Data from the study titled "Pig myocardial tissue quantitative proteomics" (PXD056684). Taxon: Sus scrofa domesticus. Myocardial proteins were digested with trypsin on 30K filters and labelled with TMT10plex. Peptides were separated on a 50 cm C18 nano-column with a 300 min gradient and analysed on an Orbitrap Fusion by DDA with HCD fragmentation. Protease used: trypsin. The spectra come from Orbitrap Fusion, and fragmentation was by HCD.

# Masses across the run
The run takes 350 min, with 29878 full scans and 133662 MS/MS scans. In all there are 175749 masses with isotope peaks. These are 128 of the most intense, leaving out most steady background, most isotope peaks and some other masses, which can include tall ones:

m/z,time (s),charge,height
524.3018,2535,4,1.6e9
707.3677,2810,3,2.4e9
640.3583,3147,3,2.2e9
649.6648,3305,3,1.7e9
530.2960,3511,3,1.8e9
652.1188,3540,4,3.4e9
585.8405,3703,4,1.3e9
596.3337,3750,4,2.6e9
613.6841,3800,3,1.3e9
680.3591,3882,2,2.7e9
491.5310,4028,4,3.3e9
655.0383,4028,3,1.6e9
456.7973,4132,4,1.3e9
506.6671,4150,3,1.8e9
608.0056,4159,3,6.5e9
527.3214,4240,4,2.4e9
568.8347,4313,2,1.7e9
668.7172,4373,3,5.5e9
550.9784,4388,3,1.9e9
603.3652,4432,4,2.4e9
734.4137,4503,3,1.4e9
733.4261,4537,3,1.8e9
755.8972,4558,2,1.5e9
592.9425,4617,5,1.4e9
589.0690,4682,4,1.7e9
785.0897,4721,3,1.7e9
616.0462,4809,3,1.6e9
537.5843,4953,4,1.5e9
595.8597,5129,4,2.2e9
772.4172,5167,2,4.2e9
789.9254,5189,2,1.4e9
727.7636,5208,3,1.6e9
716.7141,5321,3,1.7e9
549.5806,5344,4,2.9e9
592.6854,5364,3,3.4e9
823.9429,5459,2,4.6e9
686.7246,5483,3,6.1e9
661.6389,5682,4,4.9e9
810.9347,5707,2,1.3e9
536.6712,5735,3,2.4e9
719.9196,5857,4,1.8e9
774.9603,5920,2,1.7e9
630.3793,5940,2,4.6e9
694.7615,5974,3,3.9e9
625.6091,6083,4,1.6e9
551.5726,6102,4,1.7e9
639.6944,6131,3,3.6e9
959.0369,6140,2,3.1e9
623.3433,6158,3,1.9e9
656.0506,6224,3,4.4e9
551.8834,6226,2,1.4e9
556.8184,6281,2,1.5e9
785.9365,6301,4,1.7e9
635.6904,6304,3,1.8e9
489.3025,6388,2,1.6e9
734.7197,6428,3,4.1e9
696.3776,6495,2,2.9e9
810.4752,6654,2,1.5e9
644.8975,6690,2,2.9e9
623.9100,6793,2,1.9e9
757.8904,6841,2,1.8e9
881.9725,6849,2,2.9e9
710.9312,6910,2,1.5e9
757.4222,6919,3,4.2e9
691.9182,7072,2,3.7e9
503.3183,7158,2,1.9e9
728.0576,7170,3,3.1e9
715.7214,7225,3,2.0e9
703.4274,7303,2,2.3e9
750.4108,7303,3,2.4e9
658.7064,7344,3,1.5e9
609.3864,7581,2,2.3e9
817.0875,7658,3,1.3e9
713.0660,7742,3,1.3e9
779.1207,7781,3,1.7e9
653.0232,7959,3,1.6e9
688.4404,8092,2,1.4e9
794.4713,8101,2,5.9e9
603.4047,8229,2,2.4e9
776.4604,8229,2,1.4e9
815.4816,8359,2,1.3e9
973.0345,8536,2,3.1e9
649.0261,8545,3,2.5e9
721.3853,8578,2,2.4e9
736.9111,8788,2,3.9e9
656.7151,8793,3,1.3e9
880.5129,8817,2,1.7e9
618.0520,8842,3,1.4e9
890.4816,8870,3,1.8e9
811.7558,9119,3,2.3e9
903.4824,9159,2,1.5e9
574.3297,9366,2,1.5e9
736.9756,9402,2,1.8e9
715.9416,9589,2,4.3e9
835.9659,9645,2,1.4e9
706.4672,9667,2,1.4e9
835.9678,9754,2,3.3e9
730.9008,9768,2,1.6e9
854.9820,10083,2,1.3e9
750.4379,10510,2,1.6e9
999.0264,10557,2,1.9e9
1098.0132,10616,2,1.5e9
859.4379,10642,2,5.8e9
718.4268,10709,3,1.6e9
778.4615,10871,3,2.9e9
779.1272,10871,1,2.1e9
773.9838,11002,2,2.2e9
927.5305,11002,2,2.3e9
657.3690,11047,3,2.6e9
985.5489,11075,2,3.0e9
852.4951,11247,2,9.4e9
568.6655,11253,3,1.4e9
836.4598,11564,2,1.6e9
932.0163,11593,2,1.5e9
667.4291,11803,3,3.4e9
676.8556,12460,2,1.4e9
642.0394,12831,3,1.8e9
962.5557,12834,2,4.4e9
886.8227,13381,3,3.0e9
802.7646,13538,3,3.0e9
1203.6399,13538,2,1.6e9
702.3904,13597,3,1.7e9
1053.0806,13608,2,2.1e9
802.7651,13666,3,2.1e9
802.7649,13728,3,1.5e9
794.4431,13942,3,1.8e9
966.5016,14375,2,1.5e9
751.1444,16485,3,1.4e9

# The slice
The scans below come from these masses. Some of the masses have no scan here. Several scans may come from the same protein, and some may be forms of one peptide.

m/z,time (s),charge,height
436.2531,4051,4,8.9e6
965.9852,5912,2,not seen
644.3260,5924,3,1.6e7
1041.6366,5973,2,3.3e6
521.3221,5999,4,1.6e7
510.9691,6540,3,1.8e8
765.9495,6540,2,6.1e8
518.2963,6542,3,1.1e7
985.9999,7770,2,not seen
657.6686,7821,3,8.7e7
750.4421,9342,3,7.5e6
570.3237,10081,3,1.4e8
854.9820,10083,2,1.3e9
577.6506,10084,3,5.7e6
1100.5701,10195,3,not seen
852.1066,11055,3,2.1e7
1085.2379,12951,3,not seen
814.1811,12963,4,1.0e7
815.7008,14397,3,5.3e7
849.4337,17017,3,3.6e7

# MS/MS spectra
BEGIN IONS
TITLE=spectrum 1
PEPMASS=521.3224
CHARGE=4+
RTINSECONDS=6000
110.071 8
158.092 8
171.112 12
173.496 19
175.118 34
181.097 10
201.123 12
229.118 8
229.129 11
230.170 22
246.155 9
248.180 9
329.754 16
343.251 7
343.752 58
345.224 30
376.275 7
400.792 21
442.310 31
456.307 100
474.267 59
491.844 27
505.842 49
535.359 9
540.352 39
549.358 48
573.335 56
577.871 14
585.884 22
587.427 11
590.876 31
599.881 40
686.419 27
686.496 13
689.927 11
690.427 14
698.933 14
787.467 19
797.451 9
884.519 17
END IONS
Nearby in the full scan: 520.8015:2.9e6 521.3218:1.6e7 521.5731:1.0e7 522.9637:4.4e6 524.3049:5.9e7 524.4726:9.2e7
Top candidate: [+229.1629]-K[+229.1629]VPQVSTPTLVEVAR
Assignment confidence: confident, 99%
Next best: none close
Ion assignments:
175.118	y1
246.155	y2
345.224	y3
474.267	y4
573.335	y5
686.419	y6
787.467	y7
884.519	y8
587.427	b1
686.496	b2
343.752	b2(2+)
456.307	b4(2+)
505.842	b5(2+)
549.358	b6(2+)
599.881	b7(2+)
698.933	b9(2+)
158.092	y1-NH3
229.129	y2-NH3
540.352	b6-H2O(2+)
590.876	b7-H2O(2+)
689.927	b9-H2O(2+)
171.112	int VA
201.123	int VE-CO
229.118	int VE
230.170	cleaved tag
690.427	b9-H2O(2+) isotope

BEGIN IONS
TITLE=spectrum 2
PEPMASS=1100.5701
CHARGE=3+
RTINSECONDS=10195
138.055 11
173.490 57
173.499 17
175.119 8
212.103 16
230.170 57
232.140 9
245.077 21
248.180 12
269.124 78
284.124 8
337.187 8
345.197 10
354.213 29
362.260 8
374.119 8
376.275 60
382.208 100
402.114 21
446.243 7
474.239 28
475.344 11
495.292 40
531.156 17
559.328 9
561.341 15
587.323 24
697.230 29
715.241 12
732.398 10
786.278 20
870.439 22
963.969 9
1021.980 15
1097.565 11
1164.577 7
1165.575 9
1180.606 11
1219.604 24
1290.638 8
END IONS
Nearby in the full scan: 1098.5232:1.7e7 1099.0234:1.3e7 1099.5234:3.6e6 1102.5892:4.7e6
Top candidate: [+229.1629]-DELPADLNPLEHDFVEDK[+229.1629]EVC[+57.0215]K[+229.1629]
Assignment confidence: probable, 90%
Next best: none close
Ion assignments:
376.275	y1
561.341	y5(2+)
345.197	b1
474.239	b2
587.323	b3
870.439	b6
1097.565	b8
446.243	a2
559.328	a3
284.124	int PAD
230.170	cleaved tag

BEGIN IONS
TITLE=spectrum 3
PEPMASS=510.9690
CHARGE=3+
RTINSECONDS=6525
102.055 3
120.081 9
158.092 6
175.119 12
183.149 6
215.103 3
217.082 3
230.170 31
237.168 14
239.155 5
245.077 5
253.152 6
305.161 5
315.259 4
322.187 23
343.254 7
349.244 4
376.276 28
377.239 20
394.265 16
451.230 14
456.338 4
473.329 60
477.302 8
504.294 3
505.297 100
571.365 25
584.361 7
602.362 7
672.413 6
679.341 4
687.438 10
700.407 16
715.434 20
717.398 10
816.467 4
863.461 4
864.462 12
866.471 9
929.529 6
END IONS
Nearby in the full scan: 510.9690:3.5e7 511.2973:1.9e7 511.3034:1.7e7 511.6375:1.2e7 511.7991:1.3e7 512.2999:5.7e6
Top candidate: [+229.1629]-FQPLVDEPK[+229.1629]
Assignment confidence: confident, 99%
Next best: none close
Ion assignments:
376.276	y1
473.329	y2
237.168	y2(2+)
717.398	y4
816.467	y5
377.239	b1
505.297	b2
715.434	b4
929.529	b6
584.361	y3-H2O
349.244	a1
477.302	a2
687.438	a4
215.103	int VD
217.082	int DE-CO
245.077	int DE
102.055	imm(E)
120.081	imm(F)
230.170	cleaved tag

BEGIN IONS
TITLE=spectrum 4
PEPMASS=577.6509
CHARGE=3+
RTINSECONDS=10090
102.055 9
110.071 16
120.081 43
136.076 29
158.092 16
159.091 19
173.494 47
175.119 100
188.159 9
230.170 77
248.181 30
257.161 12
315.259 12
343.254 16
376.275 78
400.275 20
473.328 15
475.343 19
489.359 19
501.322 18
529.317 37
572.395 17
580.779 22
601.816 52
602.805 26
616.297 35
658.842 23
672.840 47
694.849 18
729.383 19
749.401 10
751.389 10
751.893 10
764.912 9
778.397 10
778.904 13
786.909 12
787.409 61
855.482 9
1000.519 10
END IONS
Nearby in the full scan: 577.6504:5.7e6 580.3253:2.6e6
Top candidate: not identified

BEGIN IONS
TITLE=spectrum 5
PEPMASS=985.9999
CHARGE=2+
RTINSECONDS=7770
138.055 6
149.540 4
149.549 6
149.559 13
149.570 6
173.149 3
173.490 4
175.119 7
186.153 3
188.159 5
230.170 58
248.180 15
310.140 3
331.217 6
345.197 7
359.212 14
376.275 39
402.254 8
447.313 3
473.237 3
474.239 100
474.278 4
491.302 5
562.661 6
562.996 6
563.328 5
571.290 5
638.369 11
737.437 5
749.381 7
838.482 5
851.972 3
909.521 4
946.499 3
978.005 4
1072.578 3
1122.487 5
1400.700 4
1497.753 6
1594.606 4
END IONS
Top candidate: [+229.1629]-EDPPAC[+57.0215]YATVFDK[+229.1629]
Assignment confidence: confident, 99%
Next best: none close
Ion assignments:
376.275	y1
491.302	y2
638.369	y3
737.437	y4
838.482	y5
909.521	y6
1072.578	y7
1400.700	y10
1497.753	y11
749.381	y11(2+)
359.212	b1
474.239	b2
571.290	b3
474.278	y2-NH3
331.217	a1
310.140	int DPP
230.170	cleaved tag

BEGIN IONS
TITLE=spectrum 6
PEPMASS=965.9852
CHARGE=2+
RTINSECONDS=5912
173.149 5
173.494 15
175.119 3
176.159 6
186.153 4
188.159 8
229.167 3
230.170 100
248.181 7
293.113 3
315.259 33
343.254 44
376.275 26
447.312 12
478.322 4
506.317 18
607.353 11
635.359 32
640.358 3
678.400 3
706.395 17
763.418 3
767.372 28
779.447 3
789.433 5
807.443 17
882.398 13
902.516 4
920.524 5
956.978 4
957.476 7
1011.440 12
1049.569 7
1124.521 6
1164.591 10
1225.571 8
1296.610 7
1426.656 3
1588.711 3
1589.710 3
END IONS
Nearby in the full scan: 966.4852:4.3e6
Top candidate: [+229.1629]-IYEATLEDC[+57.0215]C[+57.0215]AK[+229.1629]
Assignment confidence: possible, 50%
Next best: [+229.1629]-LYEATLEDC[+57.0215]C[+57.0215]AK[+229.1629] (possible, 50%)
Ion assignments under the best match:
376.275	y1
447.312	y2
767.372	y4
882.398	y5
1011.440	y6
1124.521	y7
1225.571	y8
1296.610	y9
1588.711	y11
343.254	b1
506.317	b2
635.359	b3
706.395	b4
807.443	b5
920.524	b6
1049.569	b7
1164.591	b8
789.433	b5-H2O
902.516	b6-H2O
315.259	a1
478.322	a2
678.400	a4
779.447	a5
956.978	p-H2O(2+)
957.476	p-NH3(2+)
293.113	int YE
230.170	cleaved tag
1589.710	y11 isotope

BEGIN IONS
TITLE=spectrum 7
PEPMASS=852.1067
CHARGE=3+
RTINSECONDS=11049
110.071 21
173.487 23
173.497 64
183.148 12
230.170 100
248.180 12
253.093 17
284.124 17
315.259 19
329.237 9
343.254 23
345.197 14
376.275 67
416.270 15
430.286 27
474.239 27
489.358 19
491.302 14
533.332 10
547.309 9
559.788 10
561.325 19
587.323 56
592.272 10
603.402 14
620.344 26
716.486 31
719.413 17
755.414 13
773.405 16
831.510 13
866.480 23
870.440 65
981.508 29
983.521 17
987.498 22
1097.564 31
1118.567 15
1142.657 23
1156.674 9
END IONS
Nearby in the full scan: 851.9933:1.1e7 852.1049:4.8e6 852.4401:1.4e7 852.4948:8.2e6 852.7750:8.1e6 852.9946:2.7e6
Relative to scan 2, the neutral mass is about 745.39 Da lighter. Recurring here: scan 2's b1, b2, b3, b6, b8 and y1.
Top candidate: [+229.1629]-DELPADLNPLEHDFVEDK[+229.1629]
Assignment confidence: confident, 99%
Next best: none close
Ion assignments:
376.275	y1
491.302	y2
620.344	y3
719.413	y4
866.480	y5
981.508	y6
1118.567	y7
559.788	y7(2+)
345.197	b1
474.239	b2
587.323	b3
755.414	b5
870.440	b6
983.521	b7
1097.564	b8
253.093	int HD
284.124	int PAD
592.272	int PLEHD
110.071	imm(H)
230.170	cleaved tag

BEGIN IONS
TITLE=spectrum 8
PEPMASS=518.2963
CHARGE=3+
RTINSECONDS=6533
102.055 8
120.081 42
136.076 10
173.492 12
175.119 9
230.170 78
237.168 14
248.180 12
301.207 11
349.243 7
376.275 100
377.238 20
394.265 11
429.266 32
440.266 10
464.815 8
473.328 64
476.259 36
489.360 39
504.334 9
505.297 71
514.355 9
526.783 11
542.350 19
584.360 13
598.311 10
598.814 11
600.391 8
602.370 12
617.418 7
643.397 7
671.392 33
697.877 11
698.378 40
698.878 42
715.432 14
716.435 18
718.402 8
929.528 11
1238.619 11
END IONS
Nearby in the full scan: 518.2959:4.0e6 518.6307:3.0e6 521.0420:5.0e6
Against scan 3, this peptide measures about 21.98 Da heavier. Shared peaks include that scan's b1, b2, b4, y1, y2 and y2(2+).
Top candidate: [+229.1629]-FQPLVDEPK[+229.1629] with a sodium ion in place of a proton (+21.982 Da) (unlocalised)
Assignment confidence: probable, 90%
Next best: none close
Ion assignments:
376.275	y1
473.328	y2
237.168	y2(2+)
602.370	y3
377.238	b1
505.297	b2
715.432	b4
584.360	y3-H2O
349.243	a1
102.055	imm(E)
120.081	imm(F)
230.170	cleaved tag

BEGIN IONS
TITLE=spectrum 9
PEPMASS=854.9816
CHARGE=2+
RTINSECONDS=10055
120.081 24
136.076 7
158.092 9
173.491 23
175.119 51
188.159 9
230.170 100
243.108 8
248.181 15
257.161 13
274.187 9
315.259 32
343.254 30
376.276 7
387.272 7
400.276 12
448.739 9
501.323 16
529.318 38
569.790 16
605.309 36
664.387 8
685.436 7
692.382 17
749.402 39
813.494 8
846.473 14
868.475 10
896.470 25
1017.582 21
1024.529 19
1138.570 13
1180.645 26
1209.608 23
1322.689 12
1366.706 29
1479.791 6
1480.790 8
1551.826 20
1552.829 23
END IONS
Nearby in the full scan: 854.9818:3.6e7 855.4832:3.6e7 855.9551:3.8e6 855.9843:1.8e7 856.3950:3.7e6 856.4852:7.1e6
Top candidate: [+229.1629]-LGEYGFQNALIVR
Assignment confidence: confident, 99%
Next best: none close
Ion assignments:
175.119	y1
274.187	y2
387.272	y3
685.436	y6
813.494	y7
1017.582	y9
1180.645	y10
1366.706	y12
343.254	b1
400.276	b2
529.318	b3
692.382	b4
749.402	b5
896.470	b6
1024.529	b7
1138.570	b8
1209.608	b9
1322.689	b10
158.092	y1-NH3
257.161	y2-NH3
315.259	a1
501.323	a3
664.387	a4
868.475	a6
846.473	p-NH3(2+)
243.108	int QN
120.081	imm(F)
136.076	imm(Y)
230.170	cleaved tag

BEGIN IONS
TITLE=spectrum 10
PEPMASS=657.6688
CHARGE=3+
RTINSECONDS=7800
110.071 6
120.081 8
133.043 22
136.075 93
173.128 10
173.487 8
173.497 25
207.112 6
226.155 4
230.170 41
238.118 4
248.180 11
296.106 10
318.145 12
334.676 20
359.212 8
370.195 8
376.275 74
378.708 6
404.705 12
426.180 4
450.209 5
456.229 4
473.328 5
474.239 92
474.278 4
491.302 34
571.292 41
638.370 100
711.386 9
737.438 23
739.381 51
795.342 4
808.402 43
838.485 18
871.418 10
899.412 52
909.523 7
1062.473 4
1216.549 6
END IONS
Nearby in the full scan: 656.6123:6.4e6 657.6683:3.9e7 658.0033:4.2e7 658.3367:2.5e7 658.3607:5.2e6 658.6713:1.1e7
Same neutral mass as scan 5, in a different charge state. Recurring here: scan 5's b2, b3, y1, y2, y3, y4, y5 and y6.
Top candidate: [+229.1629]-EDPPAC[+57.0215]YATVFDK[+229.1629]
Assignment confidence: confident, 99%
Next best: none close
Ion assignments:
376.275	y1
491.302	y2
638.370	y3
737.438	y4
838.485	y5
909.523	y6
359.212	b1
474.239	b2
571.292	b3
739.381	b5
899.412	b6
1062.473	b7
474.278	y2-NH3
456.229	b2-H2O
1216.549	b9-H2O
711.386	a5
871.418	a6
426.180	int PPAC[+57.0215]
120.081	imm(F)
133.043	imm(C(cam))
136.075	imm(Y)
230.170	cleaved tag

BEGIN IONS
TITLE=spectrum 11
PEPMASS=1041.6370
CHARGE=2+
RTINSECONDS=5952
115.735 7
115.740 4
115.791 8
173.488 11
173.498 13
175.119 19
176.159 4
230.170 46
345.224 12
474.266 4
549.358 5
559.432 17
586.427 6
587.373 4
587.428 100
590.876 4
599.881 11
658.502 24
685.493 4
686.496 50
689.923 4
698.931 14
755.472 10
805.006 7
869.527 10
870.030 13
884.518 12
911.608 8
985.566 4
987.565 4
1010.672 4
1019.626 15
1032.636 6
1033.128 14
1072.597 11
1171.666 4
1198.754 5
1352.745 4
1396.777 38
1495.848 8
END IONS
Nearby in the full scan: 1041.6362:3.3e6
Same neutral mass as scan 1, in a different charge state. The peaks in common include that scan's b1, b2, b7(2+), b9(2+), y1, y3, y4 and y8.
Top candidate: [+229.1629]-K[+229.1629]VPQVSTPTLVEVAR
Assignment confidence: confident, 99%
Next best: none close
Ion assignments:
175.119	y1
345.224	y3
474.266	y4
884.518	y8
985.566	y9
1072.597	y10
1171.666	y11
1396.777	y13
1495.848	y14
587.428	b1
686.496	b2
911.608	b4
1010.672	b5
1198.754	b7
599.881	b7(2+)
698.931	b9(2+)
755.472	b10(2+)
805.006	b11(2+)
869.527	b12(2+)
590.876	b7-H2O(2+)
689.923	b9-H2O(2+)
559.432	a1
658.502	a2
1032.636	p-H2O(2+)
1033.128	p-NH3(2+)
230.170	cleaved tag
870.030	b12(2+) isotope

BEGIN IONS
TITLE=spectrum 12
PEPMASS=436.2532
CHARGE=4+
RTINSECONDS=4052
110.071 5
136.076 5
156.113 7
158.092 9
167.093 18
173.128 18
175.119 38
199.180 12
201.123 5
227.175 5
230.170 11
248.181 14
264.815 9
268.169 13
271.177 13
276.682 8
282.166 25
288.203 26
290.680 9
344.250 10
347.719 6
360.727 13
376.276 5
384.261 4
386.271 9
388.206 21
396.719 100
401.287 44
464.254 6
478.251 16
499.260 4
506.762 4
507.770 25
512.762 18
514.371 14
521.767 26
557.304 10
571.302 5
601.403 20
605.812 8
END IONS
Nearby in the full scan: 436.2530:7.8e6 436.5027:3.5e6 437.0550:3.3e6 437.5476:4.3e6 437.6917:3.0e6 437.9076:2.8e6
Top candidate: [+229.1629]-RH[+57.0215]PDYSVSLLLR
Assignment confidence: probable, 90%
Next best: none close
Ion assignments:
175.119	y1
288.203	y2
401.287	y3
514.371	y4
601.403	y5
386.271	b1
290.680	b2(2+)
396.719	b4(2+)
264.815	b4(3+)
478.251	b5(2+)
521.767	b6(2+)
571.302	b7(2+)
158.092	y1-NH3
271.177	y2-NH3
384.261	y3-NH3
282.166	b2-NH3(2+)
388.206	b4-NH3(2+)
512.762	b6-H2O(2+)
605.812	b8-H2O(2+)
173.128	int SL-CO
199.180	int LL-CO
201.123	int SL
227.175	int LL
110.071	imm(H)
136.076	imm(Y)
230.170	cleaved tag

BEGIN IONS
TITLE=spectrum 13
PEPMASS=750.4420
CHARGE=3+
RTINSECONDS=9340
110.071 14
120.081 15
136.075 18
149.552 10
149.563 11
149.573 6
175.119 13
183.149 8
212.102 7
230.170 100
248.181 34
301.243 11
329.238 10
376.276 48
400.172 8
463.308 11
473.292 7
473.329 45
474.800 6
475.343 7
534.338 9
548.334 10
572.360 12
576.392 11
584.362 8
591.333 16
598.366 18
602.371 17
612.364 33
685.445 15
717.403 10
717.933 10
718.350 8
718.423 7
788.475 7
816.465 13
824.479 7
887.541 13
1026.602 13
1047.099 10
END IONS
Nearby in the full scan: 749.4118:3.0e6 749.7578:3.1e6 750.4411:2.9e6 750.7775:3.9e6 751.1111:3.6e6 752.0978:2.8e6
Relative to scan 3, the neutral mass is about 718.42 Da heavier. Shared peaks include scan 3's y1, y2, y4 and y5.
Top candidate: [+229.1629]-VFDK[+229.1629]FQPLVDEPK[+229.1629]
Assignment confidence: confident, 99%
Next best: none close
Ion assignments:
376.276	y1
473.329	y2
602.371	y3
717.403	y4
816.465	y5
1026.602	y7
329.238	b1
591.333	b3
474.800	b4(2+)
548.334	b5(2+)
612.364	b6(2+)
824.479	b10(2+)
584.362	y3-H2O
301.243	a1
473.292	int DK[+229.1629]
120.081	imm(F)
230.170	cleaved tag

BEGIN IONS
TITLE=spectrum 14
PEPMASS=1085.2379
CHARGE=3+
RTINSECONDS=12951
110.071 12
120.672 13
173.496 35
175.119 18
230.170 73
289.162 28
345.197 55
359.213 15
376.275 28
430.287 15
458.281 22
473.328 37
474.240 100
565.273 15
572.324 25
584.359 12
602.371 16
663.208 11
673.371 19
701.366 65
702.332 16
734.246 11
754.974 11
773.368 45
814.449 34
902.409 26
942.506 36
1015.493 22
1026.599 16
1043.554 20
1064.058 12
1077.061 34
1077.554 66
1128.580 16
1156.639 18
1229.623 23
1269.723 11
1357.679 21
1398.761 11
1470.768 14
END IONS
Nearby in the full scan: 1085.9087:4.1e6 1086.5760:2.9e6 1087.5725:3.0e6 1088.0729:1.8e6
Relative to scan 13, this peptide measures about 1004.39 Da heavier. Recurring here: that scan's y1, y2, y3 and y7.
Top candidate: [+229.1629]-EDPPAC[+57.0215]YATVFDK[+229.1629]FQPLVDEPK[+229.1629]
Assignment confidence: probable, 90%
Next best: none close
Ion assignments:
376.275	y1
473.328	y2
602.371	y3
1026.599	y7
359.213	b1
474.240	b2
584.359	y3-H2O
230.170	cleaved tag
Looks chimeric with: [+229.1629]-DLNELQTLIEAHFENR (2+, m/z 1086.07): y1 175.119, y2 289.162, b2 458.281, y4 565.273, b3 572.324, b4 701.366, y5 702.332, y6 773.368, b5 814.449, y7 902.409, b6 942.506, y8 1015.493, b7 1043.554, y9 1128.580, b8 1156.639, y10 1229.623, b9 1269.723, y11 1357.679, b10 1398.761, y12 1470.768

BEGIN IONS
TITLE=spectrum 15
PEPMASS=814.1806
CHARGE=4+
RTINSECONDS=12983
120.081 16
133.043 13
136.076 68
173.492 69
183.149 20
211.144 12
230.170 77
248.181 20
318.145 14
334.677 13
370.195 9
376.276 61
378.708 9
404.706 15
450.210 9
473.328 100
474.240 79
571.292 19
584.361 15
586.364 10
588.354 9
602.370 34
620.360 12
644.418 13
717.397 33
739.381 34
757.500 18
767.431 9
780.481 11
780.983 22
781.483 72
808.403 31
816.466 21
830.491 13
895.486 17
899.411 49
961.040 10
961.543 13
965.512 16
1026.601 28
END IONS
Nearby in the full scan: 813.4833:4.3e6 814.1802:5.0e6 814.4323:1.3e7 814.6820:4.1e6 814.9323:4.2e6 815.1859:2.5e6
The same neutral mass as scan 14, in a different charge state. The peaks in common include that scan's b2, y1, y2, y3 and y7.
Top candidate: [+229.1629]-EDPPAC[+57.0215]YATVFDK[+229.1629]FQPLVDEPK[+229.1629]
Assignment confidence: confident, 99%
Next best: none close
Ion assignments:
376.276	y1
473.328	y2
602.370	y3
717.397	y4
816.466	y5
1026.601	y7
961.040	y12(2+)
474.240	b2
571.292	b3
739.381	b5
899.411	b6
584.361	y3-H2O
183.149	int PL-CO
211.144	int PL
620.360	int FDK[+229.1629]
767.431	int FDK[+229.1629]F
120.081	imm(F)
133.043	imm(C(cam))
136.076	imm(Y)
230.170	cleaved tag
961.543	y12(2+) isotope

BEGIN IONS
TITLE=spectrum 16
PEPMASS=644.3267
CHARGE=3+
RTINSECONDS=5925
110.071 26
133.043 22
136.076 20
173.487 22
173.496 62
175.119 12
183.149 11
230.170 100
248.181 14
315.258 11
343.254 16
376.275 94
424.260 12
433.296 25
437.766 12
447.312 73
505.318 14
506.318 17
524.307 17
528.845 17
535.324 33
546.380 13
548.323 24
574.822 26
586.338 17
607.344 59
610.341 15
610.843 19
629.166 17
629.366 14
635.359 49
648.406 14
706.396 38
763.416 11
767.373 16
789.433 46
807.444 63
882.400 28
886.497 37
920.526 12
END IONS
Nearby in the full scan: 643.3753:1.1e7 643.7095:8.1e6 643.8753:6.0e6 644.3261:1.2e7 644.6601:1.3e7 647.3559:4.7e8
Top candidate: [+229.1629]-IYEATLEDC[+57.0215]C[+57.0215]AK[+229.1629]
Assignment confidence: possible, 50%
Next best: [+229.1629]-LYEATLEDC[+57.0215]C[+57.0215]AK[+229.1629] (possible, 50%)
Ion assignments under the best match:
376.275	y1
447.312	y2
607.344	y3
767.373	y4
882.400	y5
343.254	b1
506.318	b2
635.359	b3
706.396	b4
807.444	b5
920.526	b6
789.433	b5-H2O
315.258	a1
133.043	imm(C(cam))
136.076	imm(Y)
230.170	cleaved tag

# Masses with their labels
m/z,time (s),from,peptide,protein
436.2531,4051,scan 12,[+229.1629]-RH[+57.0215]PDYSVSLLLR,ALB
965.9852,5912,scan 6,[+229.1629]-IYEATLEDC[+57.0215]C[+57.0215]AK[+229.1629] (I or L uncertain),ALB
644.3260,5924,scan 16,[+229.1629]-IYEATLEDC[+57.0215]C[+57.0215]AK[+229.1629] (I or L uncertain),ALB
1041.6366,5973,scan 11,[+229.1629]-K[+229.1629]VPQVSTPTLVEVAR,ALB
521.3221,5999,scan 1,[+229.1629]-K[+229.1629]VPQVSTPTLVEVAR,ALB
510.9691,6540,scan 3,[+229.1629]-FQPLVDEPK[+229.1629],ALB
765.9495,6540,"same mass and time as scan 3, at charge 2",[+229.1629]-FQPLVDEPK[+229.1629],ALB
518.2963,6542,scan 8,[+229.1629]-FQPLVDEPK[+229.1629] + a sodium ion in place of a proton (+21.982 Da) (site open),ALB
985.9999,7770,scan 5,[+229.1629]-EDPPAC[+57.0215]YATVFDK[+229.1629],ALB
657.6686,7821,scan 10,[+229.1629]-EDPPAC[+57.0215]YATVFDK[+229.1629],ALB
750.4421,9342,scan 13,[+229.1629]-VFDK[+229.1629]FQPLVDEPK[+229.1629],ALB
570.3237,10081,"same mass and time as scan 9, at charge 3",[+229.1629]-LGEYGFQNALIVR,ALB
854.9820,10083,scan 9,[+229.1629]-LGEYGFQNALIVR,ALB
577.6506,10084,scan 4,not assigned,-
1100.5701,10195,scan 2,[+229.1629]-DELPADLNPLEHDFVEDK[+229.1629]EVC[+57.0215]K[+229.1629],ALB
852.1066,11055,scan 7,[+229.1629]-DELPADLNPLEHDFVEDK[+229.1629],ALB
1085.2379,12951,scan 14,[+229.1629]-EDPPAC[+57.0215]YATVFDK[+229.1629]FQPLVDEPK[+229.1629],ALB
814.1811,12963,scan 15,[+229.1629]-EDPPAC[+57.0215]YATVFDK[+229.1629]FQPLVDEPK[+229.1629],ALB
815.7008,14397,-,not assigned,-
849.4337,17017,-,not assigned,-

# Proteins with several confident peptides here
- Scans 1, 2, 3, 5, 6, 7, 8, 9, 10, 11, 12, 13, 14, 15 and 16: 10 peptides of Albumin (ALB, P08835). These scans cover residues 319-340, 360-371, 375-408, 421-433 and 437-451 of its 607 residues.